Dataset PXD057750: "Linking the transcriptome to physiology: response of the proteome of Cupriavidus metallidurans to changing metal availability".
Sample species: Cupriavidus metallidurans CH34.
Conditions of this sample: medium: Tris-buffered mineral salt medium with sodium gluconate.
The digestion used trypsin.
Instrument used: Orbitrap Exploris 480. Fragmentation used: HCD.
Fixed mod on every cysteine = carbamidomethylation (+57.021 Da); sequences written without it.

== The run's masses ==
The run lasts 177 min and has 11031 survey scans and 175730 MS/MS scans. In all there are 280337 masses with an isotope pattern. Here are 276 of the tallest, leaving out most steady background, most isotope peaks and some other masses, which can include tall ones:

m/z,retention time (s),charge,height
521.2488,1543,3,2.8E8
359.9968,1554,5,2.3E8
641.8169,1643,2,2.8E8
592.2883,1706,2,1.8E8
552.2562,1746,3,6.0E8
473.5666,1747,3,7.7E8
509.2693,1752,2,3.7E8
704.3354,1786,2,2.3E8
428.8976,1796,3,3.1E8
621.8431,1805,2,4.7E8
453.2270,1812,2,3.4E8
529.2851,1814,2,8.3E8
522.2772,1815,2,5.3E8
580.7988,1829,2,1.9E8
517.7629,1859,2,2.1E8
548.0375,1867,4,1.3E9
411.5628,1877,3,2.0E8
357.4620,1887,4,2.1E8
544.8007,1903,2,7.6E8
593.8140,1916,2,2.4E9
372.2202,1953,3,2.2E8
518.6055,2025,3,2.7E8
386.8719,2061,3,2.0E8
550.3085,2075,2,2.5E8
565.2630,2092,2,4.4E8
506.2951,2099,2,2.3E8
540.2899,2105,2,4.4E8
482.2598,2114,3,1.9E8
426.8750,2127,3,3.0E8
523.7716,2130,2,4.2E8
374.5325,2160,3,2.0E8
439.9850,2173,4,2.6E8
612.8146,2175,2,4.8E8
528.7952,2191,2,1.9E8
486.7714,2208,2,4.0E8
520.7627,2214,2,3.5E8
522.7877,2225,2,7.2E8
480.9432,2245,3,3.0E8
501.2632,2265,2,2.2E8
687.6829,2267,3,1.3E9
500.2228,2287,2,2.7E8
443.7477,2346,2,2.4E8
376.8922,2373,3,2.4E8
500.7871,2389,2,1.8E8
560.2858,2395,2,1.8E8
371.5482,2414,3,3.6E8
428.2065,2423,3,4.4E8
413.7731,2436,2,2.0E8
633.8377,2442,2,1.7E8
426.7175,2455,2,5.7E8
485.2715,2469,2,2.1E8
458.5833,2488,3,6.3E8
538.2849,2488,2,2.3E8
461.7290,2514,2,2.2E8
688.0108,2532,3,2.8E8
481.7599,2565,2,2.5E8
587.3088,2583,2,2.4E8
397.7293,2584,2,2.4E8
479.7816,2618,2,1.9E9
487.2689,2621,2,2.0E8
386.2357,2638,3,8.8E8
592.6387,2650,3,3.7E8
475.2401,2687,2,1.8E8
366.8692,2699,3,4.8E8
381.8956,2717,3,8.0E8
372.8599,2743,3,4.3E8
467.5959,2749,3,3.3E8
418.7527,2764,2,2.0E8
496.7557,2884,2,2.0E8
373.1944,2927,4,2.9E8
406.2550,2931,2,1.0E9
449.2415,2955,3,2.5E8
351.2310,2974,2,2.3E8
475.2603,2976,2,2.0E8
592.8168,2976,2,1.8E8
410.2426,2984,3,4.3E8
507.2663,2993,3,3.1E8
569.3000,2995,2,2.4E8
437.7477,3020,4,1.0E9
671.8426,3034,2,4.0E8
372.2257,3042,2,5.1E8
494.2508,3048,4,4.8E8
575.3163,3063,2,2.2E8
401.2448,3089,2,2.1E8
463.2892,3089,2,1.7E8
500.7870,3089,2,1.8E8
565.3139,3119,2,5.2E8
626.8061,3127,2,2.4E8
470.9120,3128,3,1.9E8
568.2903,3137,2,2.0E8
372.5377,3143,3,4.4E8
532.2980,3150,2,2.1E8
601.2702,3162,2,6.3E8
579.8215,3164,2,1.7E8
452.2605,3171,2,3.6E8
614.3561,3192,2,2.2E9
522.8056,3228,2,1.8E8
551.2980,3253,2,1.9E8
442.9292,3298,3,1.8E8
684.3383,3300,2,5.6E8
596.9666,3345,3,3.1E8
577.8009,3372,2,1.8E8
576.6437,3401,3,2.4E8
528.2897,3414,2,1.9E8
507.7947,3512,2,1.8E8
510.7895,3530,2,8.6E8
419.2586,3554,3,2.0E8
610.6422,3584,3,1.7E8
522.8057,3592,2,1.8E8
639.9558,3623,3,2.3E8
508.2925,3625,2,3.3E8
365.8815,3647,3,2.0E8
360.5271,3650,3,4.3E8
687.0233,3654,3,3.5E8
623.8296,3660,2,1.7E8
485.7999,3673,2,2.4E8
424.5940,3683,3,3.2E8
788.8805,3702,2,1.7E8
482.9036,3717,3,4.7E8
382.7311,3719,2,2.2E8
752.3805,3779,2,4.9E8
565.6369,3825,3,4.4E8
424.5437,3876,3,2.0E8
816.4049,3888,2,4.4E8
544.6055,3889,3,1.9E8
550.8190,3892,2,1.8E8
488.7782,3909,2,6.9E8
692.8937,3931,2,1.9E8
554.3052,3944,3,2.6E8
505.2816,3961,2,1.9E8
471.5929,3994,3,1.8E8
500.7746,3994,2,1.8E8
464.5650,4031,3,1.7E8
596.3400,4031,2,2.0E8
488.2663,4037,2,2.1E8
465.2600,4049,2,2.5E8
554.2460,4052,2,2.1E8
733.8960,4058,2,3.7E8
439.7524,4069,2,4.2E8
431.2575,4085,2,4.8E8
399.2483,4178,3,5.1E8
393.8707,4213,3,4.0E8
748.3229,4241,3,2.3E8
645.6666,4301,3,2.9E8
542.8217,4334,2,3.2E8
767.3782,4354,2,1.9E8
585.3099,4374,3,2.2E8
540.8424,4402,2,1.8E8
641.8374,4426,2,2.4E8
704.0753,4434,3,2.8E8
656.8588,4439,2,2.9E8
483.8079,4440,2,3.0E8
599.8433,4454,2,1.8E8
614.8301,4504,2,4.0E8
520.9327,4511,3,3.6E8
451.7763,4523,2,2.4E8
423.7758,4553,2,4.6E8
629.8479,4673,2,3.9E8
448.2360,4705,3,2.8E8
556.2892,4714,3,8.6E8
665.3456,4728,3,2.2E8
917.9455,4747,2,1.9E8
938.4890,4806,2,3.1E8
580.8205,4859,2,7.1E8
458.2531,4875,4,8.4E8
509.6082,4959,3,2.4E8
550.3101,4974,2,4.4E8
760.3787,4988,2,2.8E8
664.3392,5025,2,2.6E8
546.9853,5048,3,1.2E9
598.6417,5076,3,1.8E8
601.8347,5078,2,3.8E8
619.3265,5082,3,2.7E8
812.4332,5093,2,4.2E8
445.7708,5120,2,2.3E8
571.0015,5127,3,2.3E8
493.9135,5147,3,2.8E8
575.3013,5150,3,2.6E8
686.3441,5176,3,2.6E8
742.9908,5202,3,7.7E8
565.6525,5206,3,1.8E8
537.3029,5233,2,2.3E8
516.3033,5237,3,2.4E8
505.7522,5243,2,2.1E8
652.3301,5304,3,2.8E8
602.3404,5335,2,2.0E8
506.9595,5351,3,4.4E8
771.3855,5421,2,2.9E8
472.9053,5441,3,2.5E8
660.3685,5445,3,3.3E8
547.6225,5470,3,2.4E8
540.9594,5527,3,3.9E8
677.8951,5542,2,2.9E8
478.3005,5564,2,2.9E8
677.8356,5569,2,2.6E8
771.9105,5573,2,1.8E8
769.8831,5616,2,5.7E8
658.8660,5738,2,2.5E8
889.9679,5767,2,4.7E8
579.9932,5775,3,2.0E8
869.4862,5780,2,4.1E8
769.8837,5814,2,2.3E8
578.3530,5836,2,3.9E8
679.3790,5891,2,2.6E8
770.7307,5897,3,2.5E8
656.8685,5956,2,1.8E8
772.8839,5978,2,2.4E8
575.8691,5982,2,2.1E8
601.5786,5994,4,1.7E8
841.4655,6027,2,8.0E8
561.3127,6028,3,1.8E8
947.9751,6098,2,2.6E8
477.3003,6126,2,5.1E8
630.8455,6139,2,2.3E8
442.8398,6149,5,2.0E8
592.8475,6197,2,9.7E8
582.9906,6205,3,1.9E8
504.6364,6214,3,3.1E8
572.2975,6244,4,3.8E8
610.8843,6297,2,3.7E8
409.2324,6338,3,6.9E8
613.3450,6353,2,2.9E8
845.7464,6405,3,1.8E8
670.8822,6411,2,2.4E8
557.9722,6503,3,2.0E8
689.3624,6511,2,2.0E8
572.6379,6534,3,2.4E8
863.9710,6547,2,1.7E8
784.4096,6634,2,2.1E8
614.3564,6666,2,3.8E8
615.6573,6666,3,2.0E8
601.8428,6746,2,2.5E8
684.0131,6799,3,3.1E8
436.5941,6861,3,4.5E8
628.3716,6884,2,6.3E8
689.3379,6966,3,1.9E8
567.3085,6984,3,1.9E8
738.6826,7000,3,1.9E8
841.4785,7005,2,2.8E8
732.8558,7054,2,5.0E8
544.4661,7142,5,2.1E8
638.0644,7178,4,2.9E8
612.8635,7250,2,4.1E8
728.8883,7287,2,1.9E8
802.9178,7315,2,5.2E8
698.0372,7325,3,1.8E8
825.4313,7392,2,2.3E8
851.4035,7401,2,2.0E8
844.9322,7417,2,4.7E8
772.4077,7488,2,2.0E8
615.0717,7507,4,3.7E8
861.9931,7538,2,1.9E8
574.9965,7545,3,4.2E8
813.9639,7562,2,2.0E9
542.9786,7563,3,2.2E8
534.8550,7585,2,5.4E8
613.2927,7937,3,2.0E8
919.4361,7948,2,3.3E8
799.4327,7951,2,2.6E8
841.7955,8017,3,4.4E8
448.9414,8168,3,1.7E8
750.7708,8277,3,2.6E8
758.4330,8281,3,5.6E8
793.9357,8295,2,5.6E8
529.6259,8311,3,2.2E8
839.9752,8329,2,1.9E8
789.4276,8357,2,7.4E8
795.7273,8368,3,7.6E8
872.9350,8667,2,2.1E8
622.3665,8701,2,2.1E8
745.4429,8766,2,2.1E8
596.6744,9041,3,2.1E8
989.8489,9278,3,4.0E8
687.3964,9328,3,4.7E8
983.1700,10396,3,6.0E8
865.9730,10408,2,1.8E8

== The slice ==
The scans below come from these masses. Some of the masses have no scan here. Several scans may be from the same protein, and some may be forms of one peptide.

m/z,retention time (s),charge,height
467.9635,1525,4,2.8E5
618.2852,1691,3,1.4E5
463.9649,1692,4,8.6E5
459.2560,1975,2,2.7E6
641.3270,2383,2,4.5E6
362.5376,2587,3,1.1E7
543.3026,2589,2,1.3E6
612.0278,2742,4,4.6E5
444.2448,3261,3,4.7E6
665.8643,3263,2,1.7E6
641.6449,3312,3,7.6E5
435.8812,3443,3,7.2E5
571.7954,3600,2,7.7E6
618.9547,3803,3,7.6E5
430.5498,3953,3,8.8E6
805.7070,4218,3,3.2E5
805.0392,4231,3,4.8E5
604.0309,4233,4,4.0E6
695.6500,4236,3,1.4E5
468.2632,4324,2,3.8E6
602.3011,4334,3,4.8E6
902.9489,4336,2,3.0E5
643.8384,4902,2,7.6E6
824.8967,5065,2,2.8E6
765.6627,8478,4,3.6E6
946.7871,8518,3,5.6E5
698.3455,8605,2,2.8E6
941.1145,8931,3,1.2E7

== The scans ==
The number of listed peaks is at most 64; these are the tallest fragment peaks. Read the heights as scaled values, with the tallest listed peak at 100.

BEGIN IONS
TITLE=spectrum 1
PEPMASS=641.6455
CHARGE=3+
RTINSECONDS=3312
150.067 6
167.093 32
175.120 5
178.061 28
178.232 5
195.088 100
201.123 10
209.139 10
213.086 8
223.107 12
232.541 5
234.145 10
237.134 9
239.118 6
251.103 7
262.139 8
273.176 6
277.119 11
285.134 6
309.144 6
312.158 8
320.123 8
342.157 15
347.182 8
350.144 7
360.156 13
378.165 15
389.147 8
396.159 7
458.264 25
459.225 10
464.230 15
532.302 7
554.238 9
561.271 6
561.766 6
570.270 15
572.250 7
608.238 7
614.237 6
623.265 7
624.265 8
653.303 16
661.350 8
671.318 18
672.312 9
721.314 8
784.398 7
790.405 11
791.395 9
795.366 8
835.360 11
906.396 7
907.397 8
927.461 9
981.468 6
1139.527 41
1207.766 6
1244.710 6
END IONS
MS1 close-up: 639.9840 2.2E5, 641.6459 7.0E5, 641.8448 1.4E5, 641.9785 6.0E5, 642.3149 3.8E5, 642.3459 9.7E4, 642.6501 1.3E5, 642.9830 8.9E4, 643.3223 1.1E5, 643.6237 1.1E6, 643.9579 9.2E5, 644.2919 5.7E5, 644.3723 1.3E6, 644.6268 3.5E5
First choice: GHFETVIPDHEELNASK, almost certain, 99%
Source protein: 2-oxoglutarate dehydrogenase E1 component (sucA, Q1LLP7)
Assigned peaks:
234.15 → y_2
532.30 → y_5
661.35 → y_6
790.41 → y_7
927.46 → y_8
464.23 → y_8++
1139.53 → y_10
570.27 → y_10++
791.40 → y_14++
195.09 → b_2
342.16 → b_3
572.25 → b_5
671.32 → b_6
784.40 → b_7
561.27 → y_10-H2O++
561.77 → y_10-NH3++
554.24 → b_5-H2O
653.30 → b_6-H2O
167.09 → a_2
201.12 → int TV
213.09 → int PD
277.12 → int FE
285.13 → int HF
350.14 → int PDH
360.16 → int FET-H2O
378.17 → int FET
721.31 → int PDHEEL

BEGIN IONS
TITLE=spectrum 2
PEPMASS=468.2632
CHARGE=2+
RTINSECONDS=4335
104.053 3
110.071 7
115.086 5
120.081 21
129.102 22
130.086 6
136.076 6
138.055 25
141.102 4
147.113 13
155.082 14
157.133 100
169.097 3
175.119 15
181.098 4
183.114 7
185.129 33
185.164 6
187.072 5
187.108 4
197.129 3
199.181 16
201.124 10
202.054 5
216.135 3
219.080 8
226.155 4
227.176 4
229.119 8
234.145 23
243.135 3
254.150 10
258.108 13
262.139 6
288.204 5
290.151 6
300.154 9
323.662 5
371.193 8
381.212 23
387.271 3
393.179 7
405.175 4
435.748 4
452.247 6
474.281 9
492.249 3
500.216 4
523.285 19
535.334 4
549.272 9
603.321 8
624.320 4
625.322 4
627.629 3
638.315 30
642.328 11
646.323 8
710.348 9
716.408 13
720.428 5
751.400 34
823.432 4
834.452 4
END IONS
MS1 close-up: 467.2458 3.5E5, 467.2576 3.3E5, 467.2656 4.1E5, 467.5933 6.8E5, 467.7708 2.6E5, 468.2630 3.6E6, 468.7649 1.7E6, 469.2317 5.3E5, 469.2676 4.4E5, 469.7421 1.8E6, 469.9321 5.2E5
First choice: ALLDAAFSK, almost certain, 99%
Source protein: 2-oxoglutarate dehydrogenase E1 component (sucA, Q1LLP7)
Assigned peaks:
147.11 → y_1
234.15 → y_2
381.21 → y_3
452.25 → y_4
523.29 → y_5
638.32 → y_6
751.40 → y_7
185.13 → b_2
129.10 → y_1-H2O
130.09 → y_1-NH3
216.14 → y_2-H2O
157.13 → a_2
187.07 → int DA
199.18 → int LL-CO
201.12 → int LD-CO
227.18 → int LL
229.12 → int LD
258.11 → int DAA
290.15 → int AAF
300.15 → int LDA
371.19 → int LDAA
405.18 → int DAAF
120.08 → imm. F

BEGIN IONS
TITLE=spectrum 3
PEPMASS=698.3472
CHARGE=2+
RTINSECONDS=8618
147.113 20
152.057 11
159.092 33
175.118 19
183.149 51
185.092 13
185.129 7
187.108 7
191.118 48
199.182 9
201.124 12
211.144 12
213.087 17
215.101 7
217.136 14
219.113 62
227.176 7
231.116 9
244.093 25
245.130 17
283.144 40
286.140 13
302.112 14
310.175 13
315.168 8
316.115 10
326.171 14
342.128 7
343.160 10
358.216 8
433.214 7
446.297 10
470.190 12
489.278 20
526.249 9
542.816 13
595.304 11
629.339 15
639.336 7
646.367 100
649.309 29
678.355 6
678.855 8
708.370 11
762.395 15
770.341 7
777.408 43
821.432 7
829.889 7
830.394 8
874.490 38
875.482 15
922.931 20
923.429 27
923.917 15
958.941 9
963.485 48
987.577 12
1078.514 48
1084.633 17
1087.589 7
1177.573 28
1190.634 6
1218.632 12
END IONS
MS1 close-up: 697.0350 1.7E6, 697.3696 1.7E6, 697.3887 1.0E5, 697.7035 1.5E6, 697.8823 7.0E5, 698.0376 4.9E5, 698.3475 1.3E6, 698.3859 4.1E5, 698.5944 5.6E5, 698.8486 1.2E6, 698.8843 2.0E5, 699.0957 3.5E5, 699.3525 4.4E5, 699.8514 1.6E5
First choice: FAVDWMPFLNR, almost certain, 99%
Source protein: 2-oxoglutarate dehydrogenase E1 component (sucA, Q1LLP7)
Assigned peaks:
175.12 → y_1
646.37 → y_5
777.41 → y_6
963.49 → y_7
1078.51 → y_8
1177.57 → y_9
219.11 → b_2
629.34 → y_5-NH3
191.12 → a_2
286.14 → int AVD
159.09 → imm. W

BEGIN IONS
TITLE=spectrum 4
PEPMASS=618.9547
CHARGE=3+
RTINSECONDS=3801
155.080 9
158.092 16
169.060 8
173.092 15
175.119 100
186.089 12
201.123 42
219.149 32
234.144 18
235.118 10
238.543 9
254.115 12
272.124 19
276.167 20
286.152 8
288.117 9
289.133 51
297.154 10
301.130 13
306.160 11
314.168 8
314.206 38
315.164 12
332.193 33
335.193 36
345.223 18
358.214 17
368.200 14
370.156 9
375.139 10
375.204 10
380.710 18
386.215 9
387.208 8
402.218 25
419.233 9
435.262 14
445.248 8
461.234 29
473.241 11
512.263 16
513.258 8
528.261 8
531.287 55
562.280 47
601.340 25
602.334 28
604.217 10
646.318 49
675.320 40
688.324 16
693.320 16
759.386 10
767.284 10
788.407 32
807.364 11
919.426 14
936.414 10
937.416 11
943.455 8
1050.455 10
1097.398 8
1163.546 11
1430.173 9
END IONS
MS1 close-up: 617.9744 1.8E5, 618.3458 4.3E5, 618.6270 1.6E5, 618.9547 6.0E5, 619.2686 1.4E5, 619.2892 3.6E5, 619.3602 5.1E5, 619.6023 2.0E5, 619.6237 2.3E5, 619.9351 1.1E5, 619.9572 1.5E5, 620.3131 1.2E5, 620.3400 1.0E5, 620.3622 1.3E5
First choice: FVQHYIMENMTEGQK, almost certain, 99%
Source protein: 2-oxoglutarate dehydrogenase E1 component (sucA, Q1LLP7)
Assigned peaks:
332.19 → y_3
461.23 → y_4
562.28 → y_5
693.32 → y_6
807.36 → y_7
936.41 → y_8
375.20 → b_3
512.26 → b_4
675.32 → b_5
788.41 → b_6
315.16 → y_3-NH3
219.15 → a_2
288.12 → int TEG
937.42 → y_8 M+1

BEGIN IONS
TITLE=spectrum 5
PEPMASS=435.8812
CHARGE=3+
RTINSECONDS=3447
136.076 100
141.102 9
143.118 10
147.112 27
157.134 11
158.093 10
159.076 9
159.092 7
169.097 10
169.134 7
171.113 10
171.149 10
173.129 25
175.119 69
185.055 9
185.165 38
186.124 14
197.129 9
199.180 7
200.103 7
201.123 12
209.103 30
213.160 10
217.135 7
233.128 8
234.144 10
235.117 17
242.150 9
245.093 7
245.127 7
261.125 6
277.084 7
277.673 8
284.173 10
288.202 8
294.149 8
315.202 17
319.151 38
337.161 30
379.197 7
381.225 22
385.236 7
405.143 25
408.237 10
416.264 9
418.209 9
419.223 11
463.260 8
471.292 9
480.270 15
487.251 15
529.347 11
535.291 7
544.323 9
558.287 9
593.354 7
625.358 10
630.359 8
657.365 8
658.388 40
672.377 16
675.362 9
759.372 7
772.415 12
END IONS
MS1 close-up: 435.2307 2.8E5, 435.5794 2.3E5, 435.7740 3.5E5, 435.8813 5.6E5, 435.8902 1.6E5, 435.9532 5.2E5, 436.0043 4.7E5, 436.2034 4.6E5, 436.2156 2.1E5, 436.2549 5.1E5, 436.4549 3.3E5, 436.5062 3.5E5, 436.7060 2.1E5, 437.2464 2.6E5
First choice: M(+15.99)EQLYPFPHK, almost certain, 99%
Source protein: 2-oxoglutarate dehydrogenase E1 component (sucA, Q1LLP7)
Assigned peaks:
147.11 → y_1
284.17 → y_2
381.23 → y_3
625.36 → y_5
277.08 → b_2
405.14 → b_3
136.08 → imm. Y

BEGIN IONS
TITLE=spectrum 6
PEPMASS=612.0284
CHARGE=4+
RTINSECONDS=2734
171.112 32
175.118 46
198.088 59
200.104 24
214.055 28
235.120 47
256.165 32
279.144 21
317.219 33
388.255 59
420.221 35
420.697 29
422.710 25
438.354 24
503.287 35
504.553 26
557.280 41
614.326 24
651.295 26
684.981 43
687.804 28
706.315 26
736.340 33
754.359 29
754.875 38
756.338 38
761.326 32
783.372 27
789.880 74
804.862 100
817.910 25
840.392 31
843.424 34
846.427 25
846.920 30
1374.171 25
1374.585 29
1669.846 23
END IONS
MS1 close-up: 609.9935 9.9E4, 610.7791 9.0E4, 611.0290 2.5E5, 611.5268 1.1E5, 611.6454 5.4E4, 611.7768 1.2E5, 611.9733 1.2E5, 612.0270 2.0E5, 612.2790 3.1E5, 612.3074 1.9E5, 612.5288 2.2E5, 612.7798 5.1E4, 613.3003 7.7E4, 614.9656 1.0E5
First choice: ASGLTM(+15.99)M(+15.99)LPHGYEGQGPEHSSAR, highly likely, 90%
Source protein: 2-oxoglutarate dehydrogenase E1 component (sucA, Q1LLP7)
Assigned peaks:
175.12 → y_1
420.22 → y_4
557.28 → y_5
279.14 → y_5++
783.37 → y_7
840.39 → y_8
420.70 → y_8++
1374.59 → y_13
687.80 → y_13++
756.34 → y_14++
504.55 → y_14+++
804.86 → y_15++
706.32 → y_19+++
198.09 → b_3-H2O
171.11 → int GL
235.12 → int PH

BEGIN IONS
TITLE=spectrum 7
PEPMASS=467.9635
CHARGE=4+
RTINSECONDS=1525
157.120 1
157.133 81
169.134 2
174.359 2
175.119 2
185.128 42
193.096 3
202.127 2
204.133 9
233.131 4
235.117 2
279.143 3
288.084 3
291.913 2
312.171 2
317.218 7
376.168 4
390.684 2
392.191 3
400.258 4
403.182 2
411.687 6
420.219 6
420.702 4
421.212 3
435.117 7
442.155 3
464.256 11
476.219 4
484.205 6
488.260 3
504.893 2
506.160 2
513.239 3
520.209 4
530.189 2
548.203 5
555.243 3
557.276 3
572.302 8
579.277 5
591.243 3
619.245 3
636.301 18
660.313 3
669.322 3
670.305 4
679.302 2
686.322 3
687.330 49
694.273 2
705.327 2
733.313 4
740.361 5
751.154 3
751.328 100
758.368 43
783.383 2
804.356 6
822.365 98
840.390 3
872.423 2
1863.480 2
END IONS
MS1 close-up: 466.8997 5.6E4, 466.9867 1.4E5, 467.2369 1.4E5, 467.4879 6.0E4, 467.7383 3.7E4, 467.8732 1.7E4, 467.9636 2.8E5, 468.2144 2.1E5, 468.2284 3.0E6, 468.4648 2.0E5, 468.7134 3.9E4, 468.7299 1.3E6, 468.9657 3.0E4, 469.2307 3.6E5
Relative to scan 6, the neutral mass is about 576.26 Da lighter. Shared peaks include scan 6's y_1, y_4, y_5, y_5++, y_7, y_8 and y_8++.
First choice: M(+15.99)LPHGYEGQGPEHSSAR, more likely than not, 80%; MLPH(+15.99)GYEGQGPEHSSAR, less likely, 5%
Localization is not certain.
Source protein: 2-oxoglutarate dehydrogenase E1 component (sucA, Q1LLP7)
Assigned peaks under the best match:
175.12 → y_1
420.22 → y_4
557.28 → y_5
279.14 → y_5++
686.32 → y_6
783.38 → y_7
392.19 → y_7++
840.39 → y_8
420.70 → y_8++
513.24 → y_10++
476.22 → y_9-NH3++
679.30 → y_13-NH3++
488.26 → b_5-CH4SO
233.13 → a_2

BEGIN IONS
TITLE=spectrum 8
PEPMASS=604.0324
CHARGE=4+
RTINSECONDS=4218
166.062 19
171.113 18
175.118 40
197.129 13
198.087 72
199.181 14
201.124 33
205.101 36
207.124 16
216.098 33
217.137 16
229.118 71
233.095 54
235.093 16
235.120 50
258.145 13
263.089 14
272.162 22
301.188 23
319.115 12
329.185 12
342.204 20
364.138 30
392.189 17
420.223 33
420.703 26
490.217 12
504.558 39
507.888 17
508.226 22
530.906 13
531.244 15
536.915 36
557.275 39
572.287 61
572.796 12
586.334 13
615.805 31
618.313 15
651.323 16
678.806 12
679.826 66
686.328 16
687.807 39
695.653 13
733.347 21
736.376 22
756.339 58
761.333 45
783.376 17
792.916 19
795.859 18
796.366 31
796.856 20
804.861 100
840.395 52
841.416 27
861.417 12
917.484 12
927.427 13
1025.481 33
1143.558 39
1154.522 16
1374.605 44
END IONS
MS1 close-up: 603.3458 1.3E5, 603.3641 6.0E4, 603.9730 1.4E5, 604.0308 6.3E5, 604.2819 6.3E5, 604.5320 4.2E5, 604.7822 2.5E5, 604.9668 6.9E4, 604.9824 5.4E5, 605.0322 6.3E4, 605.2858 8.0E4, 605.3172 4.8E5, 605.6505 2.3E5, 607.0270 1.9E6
Compared with scan 6, the neutral mass is about 31.98 Da lighter. The peaks in common include scan 6's y_7, y_8, y_8++, y_13, y_13++, y_14++, y_14+++ and y_15++. Shifted by that mass, divided by the ion's charge: that scan's y_19+++ to 695.65.
First choice: ASGLTMMLPHGYEGQGPEHSSAR, almost certain, 99%
Source protein: 2-oxoglutarate dehydrogenase E1 component (sucA, Q1LLP7)
Assigned peaks:
175.12 → y_1
420.22 → y_4
557.28 → y_5
686.33 → y_6
783.38 → y_7
392.19 → y_7++
840.40 → y_8
420.70 → y_8++
1025.48 → y_10
1154.52 → y_11
1374.61 → y_13
687.81 → y_13++
756.34 → y_14++
504.56 → y_14+++
804.86 → y_15++
536.92 → y_15+++
861.42 → y_16++
695.65 → y_19+++
733.35 → y_20+++
216.10 → b_3
329.19 → b_4
678.81 → y_13-H2O++
795.86 → y_15-H2O++
198.09 → b_3-H2O
301.19 → a_4
171.11 → int GL
205.10 → int TM-CO
207.12 → int PH-CO
233.10 → int TM
235.09 → int MM-CO
235.12 → int PH
258.15 → int SGL
263.09 → int MM
272.16 → int GLT
364.14 → int TMM
796.37 → y_15-H2O++ M+1

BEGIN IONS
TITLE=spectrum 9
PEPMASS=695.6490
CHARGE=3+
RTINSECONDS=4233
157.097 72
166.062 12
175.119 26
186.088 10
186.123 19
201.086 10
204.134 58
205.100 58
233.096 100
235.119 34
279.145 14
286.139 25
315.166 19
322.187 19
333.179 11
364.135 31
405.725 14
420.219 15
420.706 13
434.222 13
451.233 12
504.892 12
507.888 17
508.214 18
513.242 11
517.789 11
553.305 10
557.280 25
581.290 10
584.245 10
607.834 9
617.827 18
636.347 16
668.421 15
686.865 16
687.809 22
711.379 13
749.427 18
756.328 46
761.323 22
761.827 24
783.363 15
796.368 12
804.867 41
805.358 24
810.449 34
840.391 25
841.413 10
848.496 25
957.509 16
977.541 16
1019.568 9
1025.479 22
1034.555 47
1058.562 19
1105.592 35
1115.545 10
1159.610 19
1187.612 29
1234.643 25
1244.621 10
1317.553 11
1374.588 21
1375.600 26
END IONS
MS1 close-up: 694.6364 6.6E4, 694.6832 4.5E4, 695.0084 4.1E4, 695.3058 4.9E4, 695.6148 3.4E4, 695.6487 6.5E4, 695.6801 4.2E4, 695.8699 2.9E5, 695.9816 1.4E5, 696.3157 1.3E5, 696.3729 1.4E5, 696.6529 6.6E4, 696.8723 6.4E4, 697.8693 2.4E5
Compared with scan 8, the neutral mass is about 328.18 Da lighter. Shared peaks include scan 8's y_7, y_8, y_8++, y_10, y_13, y_13++, y_14++ and y_15++.
First choice: TMMLPHGYEGQGPEHSSAR, almost certain, 99%
Source protein: 2-oxoglutarate dehydrogenase E1 component (sucA, Q1LLP7)
Assigned peaks:
175.12 → y_1
420.22 → y_4
557.28 → y_5
279.15 → y_5++
783.36 → y_7
840.39 → y_8
420.71 → y_8++
1025.48 → y_10
513.24 → y_10++
1374.59 → y_13
687.81 → y_13++
756.33 → y_14++
804.87 → y_15++
233.10 → b_2
364.14 → b_3
205.10 → a_2
584.25 → int PHGYE
1375.60 → y_13 M+1

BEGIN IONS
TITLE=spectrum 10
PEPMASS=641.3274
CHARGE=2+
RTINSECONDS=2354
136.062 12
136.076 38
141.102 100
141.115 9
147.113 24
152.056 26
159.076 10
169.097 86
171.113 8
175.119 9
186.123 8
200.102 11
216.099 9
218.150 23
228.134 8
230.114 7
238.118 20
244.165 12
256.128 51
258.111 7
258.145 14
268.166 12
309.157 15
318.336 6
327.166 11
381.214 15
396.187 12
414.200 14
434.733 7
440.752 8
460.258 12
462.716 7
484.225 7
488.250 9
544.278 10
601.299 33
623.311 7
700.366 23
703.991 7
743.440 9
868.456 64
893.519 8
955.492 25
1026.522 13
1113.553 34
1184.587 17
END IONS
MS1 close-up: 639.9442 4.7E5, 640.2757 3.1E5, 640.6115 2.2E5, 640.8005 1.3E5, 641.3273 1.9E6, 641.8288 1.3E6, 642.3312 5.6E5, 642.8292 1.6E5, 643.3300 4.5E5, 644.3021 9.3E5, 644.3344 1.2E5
First choice: PASASPAVGYYAK, almost certain, 99%
Source protein: 2-oxoglutarate dehydrogenase E1 component (sucA, Q1LLP7)
Assigned peaks:
147.11 → y_1
218.15 → y_2
381.21 → y_3
544.28 → y_4
601.30 → y_5
700.37 → y_6
868.46 → y_8
434.73 → y_8++
955.49 → y_9
1026.52 → y_10
1113.55 → y_11
1184.59 → y_12
169.10 → b_2
256.13 → b_3
327.17 → b_4
414.20 → b_5
238.12 → b_3-H2O
309.16 → b_4-H2O
396.19 → b_5-H2O
141.10 → a_2
228.13 → a_3
159.08 → int AS
171.11 → int AV
230.11 → int ASA
268.17 → int PAV
488.25 → int PAVGY
136.08 → imm. Y

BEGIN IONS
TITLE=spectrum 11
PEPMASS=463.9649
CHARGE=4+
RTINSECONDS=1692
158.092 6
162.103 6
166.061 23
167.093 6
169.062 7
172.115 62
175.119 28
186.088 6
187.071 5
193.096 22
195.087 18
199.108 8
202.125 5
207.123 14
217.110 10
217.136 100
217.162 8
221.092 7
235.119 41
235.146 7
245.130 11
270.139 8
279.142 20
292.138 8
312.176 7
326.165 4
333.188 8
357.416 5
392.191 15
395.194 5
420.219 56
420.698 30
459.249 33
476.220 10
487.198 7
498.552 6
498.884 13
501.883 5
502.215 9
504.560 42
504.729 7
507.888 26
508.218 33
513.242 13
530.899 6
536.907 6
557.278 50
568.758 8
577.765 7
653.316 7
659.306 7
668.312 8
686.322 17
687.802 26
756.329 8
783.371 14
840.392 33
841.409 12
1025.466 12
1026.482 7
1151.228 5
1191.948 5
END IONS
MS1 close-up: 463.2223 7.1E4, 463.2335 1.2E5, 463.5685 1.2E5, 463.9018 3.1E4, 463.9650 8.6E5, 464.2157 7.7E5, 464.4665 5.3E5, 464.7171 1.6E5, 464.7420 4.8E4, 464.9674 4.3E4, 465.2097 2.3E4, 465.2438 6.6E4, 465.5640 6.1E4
Relative to scan 9, this peptide measures about 232.09 Da lighter. Shared peaks include scan 9's y_5++, y_7, y_8, y_8++, y_10, y_10++, y_13++ and y_14++.
First choice: MLPHGYEGQGPEHSSAR, almost certain, 99%
Source protein: 2-oxoglutarate dehydrogenase E1 component (sucA, Q1LLP7)
Assigned peaks:
175.12 → y_1
333.19 → y_3
420.22 → y_4
557.28 → y_5
279.14 → y_5++
686.32 → y_6
783.37 → y_7
392.19 → y_7++
840.39 → y_8
420.70 → y_8++
1025.47 → y_10
513.24 → y_10++
577.77 → y_11++
687.80 → y_13++
756.33 → y_14++
504.56 → y_14+++
536.91 → y_15+++
245.13 → b_2
158.09 → y_1-NH3
270.14 → y_5-H2O++
668.31 → y_6-H2O
476.22 → y_9-NH3++
504.73 → y_10-NH3++
568.76 → y_11-H2O++
217.14 → a_2
167.09 → int HG-CO
169.06 → int EG-H2O
186.09 → int GQ
187.07 → int EG
193.10 → int GY-CO
195.09 → int HG
207.12 → int PH-CO
221.09 → int GY
235.12 → int PH
292.14 → int PHG

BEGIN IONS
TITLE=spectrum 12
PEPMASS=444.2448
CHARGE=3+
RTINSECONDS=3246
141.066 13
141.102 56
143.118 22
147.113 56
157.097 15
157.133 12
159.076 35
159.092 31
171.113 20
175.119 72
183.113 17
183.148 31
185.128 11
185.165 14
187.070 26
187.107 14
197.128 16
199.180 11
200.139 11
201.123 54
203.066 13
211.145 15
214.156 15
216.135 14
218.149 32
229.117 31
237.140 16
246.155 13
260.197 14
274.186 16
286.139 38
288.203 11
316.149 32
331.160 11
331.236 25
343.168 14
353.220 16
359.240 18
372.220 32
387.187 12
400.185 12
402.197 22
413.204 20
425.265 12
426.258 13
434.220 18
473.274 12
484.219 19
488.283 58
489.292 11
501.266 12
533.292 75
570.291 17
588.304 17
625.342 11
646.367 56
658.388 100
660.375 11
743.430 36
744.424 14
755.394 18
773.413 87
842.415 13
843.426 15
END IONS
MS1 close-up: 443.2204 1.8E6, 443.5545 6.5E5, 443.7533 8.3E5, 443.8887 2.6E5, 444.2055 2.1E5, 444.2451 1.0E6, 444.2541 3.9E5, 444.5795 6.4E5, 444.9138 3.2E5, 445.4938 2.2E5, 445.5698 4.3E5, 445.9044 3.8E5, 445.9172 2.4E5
First choice: SKDAVSPLSDLAK, almost certain, 99%
Source protein: 2-oxoglutarate dehydrogenase E1 component (sucA, Q1LLP7)
Assigned peaks:
147.11 → y_1
218.15 → y_2
331.24 → y_3
533.29 → y_5
646.37 → y_6
743.43 → y_7
372.22 → y_7++
216.14 → b_2
331.16 → b_3
402.20 → b_4
501.27 → b_5
588.30 → b_6
200.14 → y_2-H2O
201.12 → y_2-NH3
570.29 → b_6-H2O
286.14 → b_6-NH3++
473.27 → a_5
316.15 → int LSD
387.19 → int SDLA
413.20 → int PLSD

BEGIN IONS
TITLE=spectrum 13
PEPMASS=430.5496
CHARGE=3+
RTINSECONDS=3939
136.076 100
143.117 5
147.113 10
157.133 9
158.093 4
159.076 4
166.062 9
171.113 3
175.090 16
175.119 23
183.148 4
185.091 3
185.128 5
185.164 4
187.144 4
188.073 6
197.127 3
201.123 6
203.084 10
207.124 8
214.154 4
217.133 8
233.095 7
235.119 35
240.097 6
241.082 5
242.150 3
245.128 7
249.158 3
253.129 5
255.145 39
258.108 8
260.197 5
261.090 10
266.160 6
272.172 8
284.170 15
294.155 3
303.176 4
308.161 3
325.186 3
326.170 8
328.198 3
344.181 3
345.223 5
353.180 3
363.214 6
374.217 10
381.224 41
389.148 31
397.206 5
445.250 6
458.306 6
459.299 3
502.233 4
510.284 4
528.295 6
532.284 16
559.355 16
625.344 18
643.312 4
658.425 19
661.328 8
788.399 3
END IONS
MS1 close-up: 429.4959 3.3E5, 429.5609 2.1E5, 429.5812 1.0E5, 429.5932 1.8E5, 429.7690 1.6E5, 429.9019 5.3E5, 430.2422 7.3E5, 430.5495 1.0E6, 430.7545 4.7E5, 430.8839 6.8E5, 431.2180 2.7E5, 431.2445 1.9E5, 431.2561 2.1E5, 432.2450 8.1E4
Relative to scan 5, this peptide measures about 15.99 Da lighter. Recurring here: scan 5's y_1, y_2, y_3 and y_5. Shifted by that mass: that scan's b_2 to 261.09, b_3 to 389.15.
First choice: MEQLYPFPHK, almost certain, 99%
Source protein: 2-oxoglutarate dehydrogenase E1 component (sucA, Q1LLP7)
Assigned peaks:
147.11 → y_1
284.17 → y_2
381.22 → y_3
528.30 → y_4
625.34 → y_5
261.09 → b_2
389.15 → b_3
502.23 → b_4
266.16 → y_2-H2O
363.21 → y_3-H2O
510.28 → y_4-H2O
233.10 → a_2
136.08 → imm. Y

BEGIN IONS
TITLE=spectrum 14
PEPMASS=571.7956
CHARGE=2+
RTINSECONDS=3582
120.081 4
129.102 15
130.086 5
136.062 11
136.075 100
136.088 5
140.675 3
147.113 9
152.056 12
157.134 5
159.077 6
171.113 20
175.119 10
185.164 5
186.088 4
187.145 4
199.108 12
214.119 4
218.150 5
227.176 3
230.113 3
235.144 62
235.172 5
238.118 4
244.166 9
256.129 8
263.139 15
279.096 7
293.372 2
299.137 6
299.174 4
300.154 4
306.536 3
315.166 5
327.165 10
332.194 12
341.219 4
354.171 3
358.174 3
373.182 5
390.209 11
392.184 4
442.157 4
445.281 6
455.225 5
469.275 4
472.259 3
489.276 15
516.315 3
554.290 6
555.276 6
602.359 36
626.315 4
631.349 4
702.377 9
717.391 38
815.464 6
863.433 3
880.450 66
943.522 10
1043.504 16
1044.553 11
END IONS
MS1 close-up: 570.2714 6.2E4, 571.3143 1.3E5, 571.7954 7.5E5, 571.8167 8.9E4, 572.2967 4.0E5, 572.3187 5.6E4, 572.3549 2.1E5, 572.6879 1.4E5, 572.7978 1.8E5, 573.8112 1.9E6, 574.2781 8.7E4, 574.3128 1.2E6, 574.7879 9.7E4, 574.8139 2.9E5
First choice: VYYDLVNTR, almost certain, 99%
Source protein: 2-oxoglutarate dehydrogenase E1 component (sucA, Q1LLP7)
Assigned peaks:
175.12 → y_1
390.21 → y_3
489.28 → y_4
602.36 → y_5
717.39 → y_6
880.45 → y_7
1043.50 → y_8
263.14 → b_2
373.18 → y_3-NH3
863.43 → y_7-NH3
235.14 → a_2
214.12 → int VN
279.10 → int YD
315.17 → int VNT
392.18 → int YDL
442.16 → int YYD
136.08 → imm. Y

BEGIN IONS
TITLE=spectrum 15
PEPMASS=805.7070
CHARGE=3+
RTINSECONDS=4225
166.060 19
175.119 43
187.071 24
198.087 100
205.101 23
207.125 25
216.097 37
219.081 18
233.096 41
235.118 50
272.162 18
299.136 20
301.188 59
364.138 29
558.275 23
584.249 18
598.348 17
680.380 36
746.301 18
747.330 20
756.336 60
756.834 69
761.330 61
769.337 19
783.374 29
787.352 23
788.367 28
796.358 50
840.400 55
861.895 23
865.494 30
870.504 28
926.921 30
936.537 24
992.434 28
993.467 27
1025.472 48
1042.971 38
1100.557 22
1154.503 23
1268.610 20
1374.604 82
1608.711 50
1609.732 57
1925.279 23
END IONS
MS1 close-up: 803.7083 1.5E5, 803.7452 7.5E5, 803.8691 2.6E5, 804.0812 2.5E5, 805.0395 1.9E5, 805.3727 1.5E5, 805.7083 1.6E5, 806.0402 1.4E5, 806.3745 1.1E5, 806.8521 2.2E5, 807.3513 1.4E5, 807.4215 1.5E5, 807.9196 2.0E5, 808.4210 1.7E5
First choice: ASGLTMMLPHGYEGQGPEHSSAR with an M+2 precursor, almost certain, 99%
Source protein: 2-oxoglutarate dehydrogenase E1 component (sucA, Q1LLP7)
Assigned peaks:
175.12 → y_1
783.37 → y_7
840.40 → y_8
1025.47 → y_10
1154.50 → y_11
1374.60 → y_13
756.34 → y_14++
1608.71 → y_15
926.92 → y_17++
992.43 → y_18++
1042.97 → y_19++
216.10 → b_3
787.35 → b_15++
747.33 → y_14-H2O++
796.36 → y_15-NH3++
198.09 → b_3-H2O
187.07 → int EG
205.10 → int TM-CO
207.13 → int PH-CO
233.10 → int TM
235.12 → int PH
272.16 → int GLT
364.14 → int TMM
584.25 → int PHGYE
756.83 → y_14++ M+1

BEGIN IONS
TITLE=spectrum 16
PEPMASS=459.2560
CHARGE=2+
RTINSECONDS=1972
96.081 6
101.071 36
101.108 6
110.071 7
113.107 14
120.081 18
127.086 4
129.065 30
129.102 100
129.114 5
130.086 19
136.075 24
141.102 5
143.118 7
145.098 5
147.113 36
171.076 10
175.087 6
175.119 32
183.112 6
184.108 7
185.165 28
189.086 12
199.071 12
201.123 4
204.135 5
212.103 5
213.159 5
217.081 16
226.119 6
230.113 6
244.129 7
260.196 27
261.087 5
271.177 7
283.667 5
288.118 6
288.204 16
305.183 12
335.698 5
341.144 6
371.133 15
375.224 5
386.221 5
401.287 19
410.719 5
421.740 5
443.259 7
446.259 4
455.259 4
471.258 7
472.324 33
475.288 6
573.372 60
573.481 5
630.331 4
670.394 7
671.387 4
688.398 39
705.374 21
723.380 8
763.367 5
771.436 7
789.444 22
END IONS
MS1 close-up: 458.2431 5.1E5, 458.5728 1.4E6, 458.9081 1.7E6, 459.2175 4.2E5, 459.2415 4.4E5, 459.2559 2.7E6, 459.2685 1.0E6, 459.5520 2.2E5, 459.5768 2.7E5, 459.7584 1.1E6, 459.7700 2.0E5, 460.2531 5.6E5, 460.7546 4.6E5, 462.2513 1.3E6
First choice: GATDTAIIR, almost certain, 99%
Source protein: 2-oxoglutarate dehydrogenase E1 component (sucA, Q1LLP7)
Assigned peaks:
175.12 → y_1
288.20 → y_2
401.29 → y_3
472.32 → y_4
573.37 → y_5
688.40 → y_6
789.44 → y_7
129.07 → b_2
230.11 → b_3
271.18 → y_2-NH3
670.39 → y_6-H2O
335.70 → y_6-H2O++
771.44 → y_7-H2O
386.22 → y_7-H2O++
421.74 → y_8-H2O++
212.10 → b_3-H2O
101.07 → a_2
288.12 → int ATD
129.11 → imm. R

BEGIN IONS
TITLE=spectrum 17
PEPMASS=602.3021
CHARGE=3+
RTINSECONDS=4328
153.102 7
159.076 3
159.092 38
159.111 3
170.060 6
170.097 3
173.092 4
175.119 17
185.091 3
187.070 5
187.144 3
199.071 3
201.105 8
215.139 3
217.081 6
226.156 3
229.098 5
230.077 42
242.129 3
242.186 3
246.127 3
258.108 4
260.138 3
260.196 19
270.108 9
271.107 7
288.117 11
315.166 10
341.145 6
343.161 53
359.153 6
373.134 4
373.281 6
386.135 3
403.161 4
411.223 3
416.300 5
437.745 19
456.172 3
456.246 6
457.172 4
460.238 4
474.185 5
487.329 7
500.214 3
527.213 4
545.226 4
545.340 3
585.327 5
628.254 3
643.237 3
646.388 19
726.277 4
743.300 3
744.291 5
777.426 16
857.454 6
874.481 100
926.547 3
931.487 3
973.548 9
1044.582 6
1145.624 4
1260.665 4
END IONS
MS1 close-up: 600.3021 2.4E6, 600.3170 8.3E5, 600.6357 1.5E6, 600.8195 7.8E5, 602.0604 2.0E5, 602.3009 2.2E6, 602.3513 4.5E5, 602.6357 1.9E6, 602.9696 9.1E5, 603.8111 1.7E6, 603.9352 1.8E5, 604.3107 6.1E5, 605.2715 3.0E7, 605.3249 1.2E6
First choice: WTDAADTAVPMTELKR, almost certain, 99%
Source protein: 2-oxoglutarate dehydrogenase E1 component (sucA, Q1LLP7)
Assigned peaks:
175.12 → y_1
416.30 → y_3
545.34 → y_4
646.39 → y_5
777.43 → y_6
874.48 → y_7
437.75 → y_7++
973.55 → y_8
1044.58 → y_9
1145.62 → y_10
1260.67 → y_11
403.16 → b_3
857.45 → y_7-NH3
743.30 → b_7-H2O
260.14 → a_2
159.08 → int DA-CO
173.09 → int TA
187.07 → int DA
199.07 → int TD-H2O
201.11 → int PM-CO
217.08 → int TD
229.10 → int PM
242.19 → int LK
258.11 → int DAA
270.11 → int TDA-H2O
288.12 → int TDA
359.15 → int TDAA
373.13 → int DAAD
159.09 → imm. W

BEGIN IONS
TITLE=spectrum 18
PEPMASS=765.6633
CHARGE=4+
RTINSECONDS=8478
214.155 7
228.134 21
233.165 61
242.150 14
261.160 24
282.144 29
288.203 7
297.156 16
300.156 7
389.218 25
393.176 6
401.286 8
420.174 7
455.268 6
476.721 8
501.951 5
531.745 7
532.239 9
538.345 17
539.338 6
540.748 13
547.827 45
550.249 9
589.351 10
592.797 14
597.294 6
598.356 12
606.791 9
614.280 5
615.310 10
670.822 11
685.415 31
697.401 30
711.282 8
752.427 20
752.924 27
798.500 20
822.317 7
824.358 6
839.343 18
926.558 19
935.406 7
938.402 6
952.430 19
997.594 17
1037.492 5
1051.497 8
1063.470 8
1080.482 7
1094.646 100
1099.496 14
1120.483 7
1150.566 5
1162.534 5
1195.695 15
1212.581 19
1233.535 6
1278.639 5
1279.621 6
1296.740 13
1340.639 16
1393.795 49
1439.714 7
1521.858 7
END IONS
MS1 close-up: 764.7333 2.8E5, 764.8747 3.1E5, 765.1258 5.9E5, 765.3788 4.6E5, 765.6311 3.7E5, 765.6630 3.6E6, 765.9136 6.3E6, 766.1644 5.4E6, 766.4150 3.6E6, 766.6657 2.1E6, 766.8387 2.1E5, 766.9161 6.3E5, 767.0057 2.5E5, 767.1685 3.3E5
First choice: FLQLCADHNIQVVQPTTPAQIFHLLR, almost certain, 99%
Source protein: 2-oxoglutarate dehydrogenase E1 component (sucA, Q1LLP7)
Assigned peaks:
288.20 → y_2
401.29 → y_3
538.35 → y_4
685.42 → y_5
798.50 → y_6
926.56 → y_7
997.59 → y_8
1094.65 → y_9
547.83 → y_9++
1195.70 → y_10
598.36 → y_10++
1296.74 → y_11
1393.80 → y_12
697.40 → y_12++
1521.86 → y_13
261.16 → b_2
389.22 → b_3
1099.50 → b_9
550.25 → b_9++
1212.58 → b_10
606.79 → b_10++
1340.64 → b_11
670.82 → b_11++
1439.71 → b_12
455.27 → y_7-NH3++
589.35 → y_10-H2O++
752.43 → y_13-H2O++
752.92 → y_13-NH3++
233.17 → a_2
214.16 → int LQ-CO
228.13 → int NI
242.15 → int LQ
282.14 → int PTT-H2O
297.16 → int PAQ
300.16 → int PTT

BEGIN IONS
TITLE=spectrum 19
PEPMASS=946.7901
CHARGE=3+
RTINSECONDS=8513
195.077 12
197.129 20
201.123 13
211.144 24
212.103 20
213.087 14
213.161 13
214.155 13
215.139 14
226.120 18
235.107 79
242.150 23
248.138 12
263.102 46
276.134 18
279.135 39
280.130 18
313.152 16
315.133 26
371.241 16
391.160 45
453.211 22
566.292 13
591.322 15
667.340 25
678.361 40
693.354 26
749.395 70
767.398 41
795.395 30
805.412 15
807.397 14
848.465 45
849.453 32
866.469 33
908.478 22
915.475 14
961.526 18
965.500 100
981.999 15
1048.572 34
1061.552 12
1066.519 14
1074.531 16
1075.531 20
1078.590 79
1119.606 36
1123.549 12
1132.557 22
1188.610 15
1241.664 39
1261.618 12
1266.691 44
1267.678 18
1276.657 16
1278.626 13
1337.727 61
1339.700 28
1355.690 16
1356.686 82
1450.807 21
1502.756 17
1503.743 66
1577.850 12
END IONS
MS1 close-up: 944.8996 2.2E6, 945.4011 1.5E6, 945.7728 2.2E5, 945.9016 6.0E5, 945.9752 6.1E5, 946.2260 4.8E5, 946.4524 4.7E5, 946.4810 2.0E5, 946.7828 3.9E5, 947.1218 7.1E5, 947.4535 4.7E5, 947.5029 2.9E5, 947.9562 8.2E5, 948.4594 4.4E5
First choice: GEQM(+15.99)LDWGMGEHLAFASLVASGYPVR with an M+1 precursor, highly likely, 90%; GEQMLDWGM(+15.99)GEHLAFASLVASGYPVR with an M+1 precursor, less likely, 5%
Localization is not certain.
Source protein: 2-oxoglutarate dehydrogenase E1 component (sucA, Q1LLP7)
Assigned peaks under the best match:
371.24 → y_3
591.32 → y_5
678.36 → y_6
749.40 → y_7
848.47 → y_8
1048.57 → y_10
1119.61 → y_11
1266.69 → y_12
1337.73 → y_13
1450.81 → y_14
1074.53 → y_20++
1188.61 → y_22++
315.13 → b_3
1123.55 → y_21-NH3++

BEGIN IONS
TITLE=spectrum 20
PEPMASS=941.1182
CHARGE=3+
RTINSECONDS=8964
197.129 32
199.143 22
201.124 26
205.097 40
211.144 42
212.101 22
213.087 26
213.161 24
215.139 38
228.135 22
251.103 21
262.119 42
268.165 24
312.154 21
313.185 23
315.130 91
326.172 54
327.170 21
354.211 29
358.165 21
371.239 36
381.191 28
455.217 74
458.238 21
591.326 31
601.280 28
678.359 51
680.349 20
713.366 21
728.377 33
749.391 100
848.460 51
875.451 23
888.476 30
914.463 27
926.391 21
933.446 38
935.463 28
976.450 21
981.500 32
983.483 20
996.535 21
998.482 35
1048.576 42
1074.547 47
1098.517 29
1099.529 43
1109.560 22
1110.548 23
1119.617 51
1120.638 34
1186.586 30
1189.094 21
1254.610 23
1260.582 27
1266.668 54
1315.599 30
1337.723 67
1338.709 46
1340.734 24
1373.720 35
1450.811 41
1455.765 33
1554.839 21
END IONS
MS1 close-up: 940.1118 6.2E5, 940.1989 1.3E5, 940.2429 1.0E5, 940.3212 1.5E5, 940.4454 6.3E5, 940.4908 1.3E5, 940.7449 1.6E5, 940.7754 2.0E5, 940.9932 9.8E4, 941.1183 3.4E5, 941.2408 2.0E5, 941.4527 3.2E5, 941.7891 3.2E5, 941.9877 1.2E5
First choice: GEQMLDWGMGEHLAFASLVASGYPVR, almost certain, 99%
Source protein: 2-oxoglutarate dehydrogenase E1 component (sucA, Q1LLP7)
Assigned peaks:
371.24 → y_3
591.33 → y_5
678.36 → y_6
749.39 → y_7
848.46 → y_8
1048.58 → y_10
1119.62 → y_11
1266.67 → y_12
1337.72 → y_13
1450.81 → y_14
981.50 → y_19++
1074.55 → y_20++
315.13 → b_3
354.21 → y_3-NH3
1315.60 → b_25-NH3++

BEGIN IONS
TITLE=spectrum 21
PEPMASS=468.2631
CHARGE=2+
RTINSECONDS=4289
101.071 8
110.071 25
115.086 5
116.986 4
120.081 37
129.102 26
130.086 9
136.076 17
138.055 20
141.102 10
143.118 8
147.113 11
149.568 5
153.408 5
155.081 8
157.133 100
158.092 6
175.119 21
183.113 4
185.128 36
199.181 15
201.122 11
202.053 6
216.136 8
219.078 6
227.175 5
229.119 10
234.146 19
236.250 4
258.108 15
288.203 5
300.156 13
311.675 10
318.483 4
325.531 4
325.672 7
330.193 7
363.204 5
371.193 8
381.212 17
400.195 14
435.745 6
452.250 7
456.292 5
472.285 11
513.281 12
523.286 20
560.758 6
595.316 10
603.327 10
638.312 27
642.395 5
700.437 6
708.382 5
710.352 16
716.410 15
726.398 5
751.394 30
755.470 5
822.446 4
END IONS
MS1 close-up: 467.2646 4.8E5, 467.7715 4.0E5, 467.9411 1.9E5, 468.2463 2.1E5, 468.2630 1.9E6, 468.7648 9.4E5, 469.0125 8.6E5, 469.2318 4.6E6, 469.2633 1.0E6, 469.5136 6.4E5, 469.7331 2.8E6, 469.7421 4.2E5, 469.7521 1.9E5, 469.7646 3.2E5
Same precursor as scan 2. Recurring here: that scan's b_2, y_1, y_2, y_3, y_4, y_5, y_6 and y_7.
First choice: ALLDAAFSK, almost certain, 99%
Source protein: 2-oxoglutarate dehydrogenase E1 component (sucA, Q1LLP7)
Assigned peaks:
147.11 → y_1
234.15 → y_2
381.21 → y_3
452.25 → y_4
523.29 → y_5
638.31 → y_6
751.39 → y_7
185.13 → b_2
129.10 → y_1-H2O
130.09 → y_1-NH3
216.14 → y_2-H2O
363.20 → y_3-H2O
157.13 → a_2
199.18 → int LL-CO
201.12 → int LD-CO
227.18 → int LL
229.12 → int LD
258.11 → int DAA
300.16 → int LDA
371.19 → int LDAA
120.08 → imm. F

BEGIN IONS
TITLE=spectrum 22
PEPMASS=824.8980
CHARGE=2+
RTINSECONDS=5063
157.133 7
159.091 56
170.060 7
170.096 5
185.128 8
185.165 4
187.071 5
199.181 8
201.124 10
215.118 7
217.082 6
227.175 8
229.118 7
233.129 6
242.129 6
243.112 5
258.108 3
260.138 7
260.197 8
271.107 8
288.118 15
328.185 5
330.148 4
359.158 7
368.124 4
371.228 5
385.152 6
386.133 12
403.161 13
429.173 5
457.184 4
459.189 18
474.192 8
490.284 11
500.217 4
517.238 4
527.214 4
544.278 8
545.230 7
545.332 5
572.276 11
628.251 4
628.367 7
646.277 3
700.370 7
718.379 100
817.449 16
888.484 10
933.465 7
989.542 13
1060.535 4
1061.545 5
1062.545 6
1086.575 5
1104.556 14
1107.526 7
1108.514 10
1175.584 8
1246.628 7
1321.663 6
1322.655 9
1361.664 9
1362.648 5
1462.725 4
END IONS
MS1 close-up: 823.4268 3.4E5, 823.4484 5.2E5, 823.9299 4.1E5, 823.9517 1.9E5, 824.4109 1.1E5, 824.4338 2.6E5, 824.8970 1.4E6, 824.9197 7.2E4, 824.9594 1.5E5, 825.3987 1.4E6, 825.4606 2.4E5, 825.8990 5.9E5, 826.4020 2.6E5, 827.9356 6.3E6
Against scan 17, this peptide measures about 156.10 Da lighter. Recurring here: that scan's b_3. Shifted by that mass: that scan's y_3 to 260.20 (y_2 here), y_5 to 490.28 (y_4 here), y_7 to 718.38 (y_6 here), y_8 to 817.45 (y_7 here), y_9 to 888.48 (y_8 here).
First choice: WTDAADTAVPMTELK, almost certain, 99%
Source protein: 2-oxoglutarate dehydrogenase E1 component (sucA, Q1LLP7)
Assigned peaks:
260.20 → y_2
490.28 → y_4
718.38 → y_6
817.45 → y_7
888.48 → y_8
989.54 → y_9
1104.56 → y_10
1175.58 → y_11
1246.63 → y_12
1361.66 → y_13
1462.73 → y_14
403.16 → b_3
474.19 → b_4
545.23 → b_5
371.23 → y_3-H2O
700.37 → y_6-H2O
544.28 → y_10-NH3++
385.15 → b_3-H2O
260.14 → a_2
517.24 → a_5
187.07 → int DA
217.08 → int TD
258.11 → int DAA
288.12 → int TDA
330.15 → int PMT
359.16 → int TDAA
459.19 → int PMTE
572.28 → int PMTEL
159.09 → imm. W

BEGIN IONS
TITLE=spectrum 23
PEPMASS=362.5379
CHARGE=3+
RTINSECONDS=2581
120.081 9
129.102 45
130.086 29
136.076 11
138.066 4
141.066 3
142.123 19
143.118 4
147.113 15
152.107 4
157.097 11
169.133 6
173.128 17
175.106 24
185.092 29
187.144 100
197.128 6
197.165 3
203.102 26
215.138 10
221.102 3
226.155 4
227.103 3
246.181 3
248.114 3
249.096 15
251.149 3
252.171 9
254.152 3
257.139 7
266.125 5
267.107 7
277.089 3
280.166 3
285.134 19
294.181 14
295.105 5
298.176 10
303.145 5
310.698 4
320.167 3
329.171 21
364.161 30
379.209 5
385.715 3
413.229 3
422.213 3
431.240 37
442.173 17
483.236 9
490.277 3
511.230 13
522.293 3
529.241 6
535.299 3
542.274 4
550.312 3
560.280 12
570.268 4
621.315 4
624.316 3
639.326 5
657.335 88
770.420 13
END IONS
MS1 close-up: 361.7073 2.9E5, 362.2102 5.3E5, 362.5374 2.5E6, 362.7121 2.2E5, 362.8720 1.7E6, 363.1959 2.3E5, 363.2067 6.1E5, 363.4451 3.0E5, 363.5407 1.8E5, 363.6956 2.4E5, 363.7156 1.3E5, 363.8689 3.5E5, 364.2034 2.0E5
First choice: ITTIPEHFK, almost certain, 99%
Source protein: 2-oxoglutarate dehydrogenase E1 component (sucA, Q1LLP7)
Assigned peaks:
147.11 → y_1
294.18 → y_2
431.24 → y_3
560.28 → y_4
657.34 → y_5
329.17 → y_5++
770.42 → y_6
385.72 → y_6++
215.14 → b_2
129.10 → y_1-H2O
130.09 → y_1-NH3
413.23 → y_3-H2O
542.27 → y_4-H2O
639.33 → y_5-H2O
320.17 → y_5-H2O++
197.13 → b_2-H2O
298.18 → b_3-H2O
187.14 → a_2
175.11 → int TT-CO
185.09 → int TT-H2O
203.10 → int TT
227.10 → int PE
249.10 → int EH-H2O
257.14 → int HF-CO
267.11 → int EH
285.13 → int HF
364.16 → int PEH
511.23 → int PEHF
120.08 → imm. F

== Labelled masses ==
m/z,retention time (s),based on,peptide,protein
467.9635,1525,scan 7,M(+15.99)LPHGYEGQGPEHSSAR (site uncertain),sucA
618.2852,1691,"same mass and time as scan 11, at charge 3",MLPHGYEGQGPEHSSAR,sucA
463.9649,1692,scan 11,MLPHGYEGQGPEHSSAR,sucA
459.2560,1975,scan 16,GATDTAIIR,sucA
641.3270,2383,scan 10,PASASPAVGYYAK,sucA
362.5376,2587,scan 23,ITTIPEHFK,sucA
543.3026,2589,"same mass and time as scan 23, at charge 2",ITTIPEHFK,sucA
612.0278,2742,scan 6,ASGLTM(+15.99)M(+15.99)LPHGYEGQGPEHSSAR,sucA
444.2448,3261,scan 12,SKDAVSPLSDLAK,sucA
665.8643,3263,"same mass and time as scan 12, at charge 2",SKDAVSPLSDLAK,sucA
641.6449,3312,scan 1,GHFETVIPDHEELNASK,sucA
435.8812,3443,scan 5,M(+15.99)EQLYPFPHK,sucA
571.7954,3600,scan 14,VYYDLVNTR,sucA
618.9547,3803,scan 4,FVQHYIMENMTEGQK,sucA
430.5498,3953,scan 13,MEQLYPFPHK,sucA
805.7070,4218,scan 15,ASGLTMMLPHGYEGQGPEHSSAR with an M+2 precursor,sucA
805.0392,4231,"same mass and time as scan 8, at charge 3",ASGLTMMLPHGYEGQGPEHSSAR,sucA
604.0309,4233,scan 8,ASGLTMMLPHGYEGQGPEHSSAR,sucA
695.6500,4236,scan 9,TMMLPHGYEGQGPEHSSAR,sucA
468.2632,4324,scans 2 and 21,ALLDAAFSK,sucA
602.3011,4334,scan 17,WTDAADTAVPMTELKR,sucA
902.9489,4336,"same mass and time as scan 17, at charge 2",WTDAADTAVPMTELKR,sucA
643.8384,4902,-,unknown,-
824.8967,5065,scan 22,WTDAADTAVPMTELK,sucA
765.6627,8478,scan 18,FLQLCADHNIQVVQPTTPAQIFHLLR,sucA
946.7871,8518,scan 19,GEQM(+15.99)LDWGMGEHLAFASLVASGYPVR with an M+1 precursor (site uncertain),sucA
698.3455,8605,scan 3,FAVDWMPFLNR,sucA
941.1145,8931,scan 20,GEQMLDWGMGEHLAFASLVASGYPVR,sucA

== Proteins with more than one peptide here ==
- Scans 1, 2, 3, 4, 5, 6, 7, 8, 9, 10, 11, 12, 13, 14, 15, 16, 17, 18, 19, 20, 21, 22 and 23: 17 peptides of 2-oxoglutarate dehydrogenase E1 component (sucA, Q1LLP7). These scans cover residues 535-545, 547-562, 567-575, 593-618, 721-743, 747-772, 794-823, 834-842, 846-864, 894-908, 915-927 and 934-942 of its 950 residues.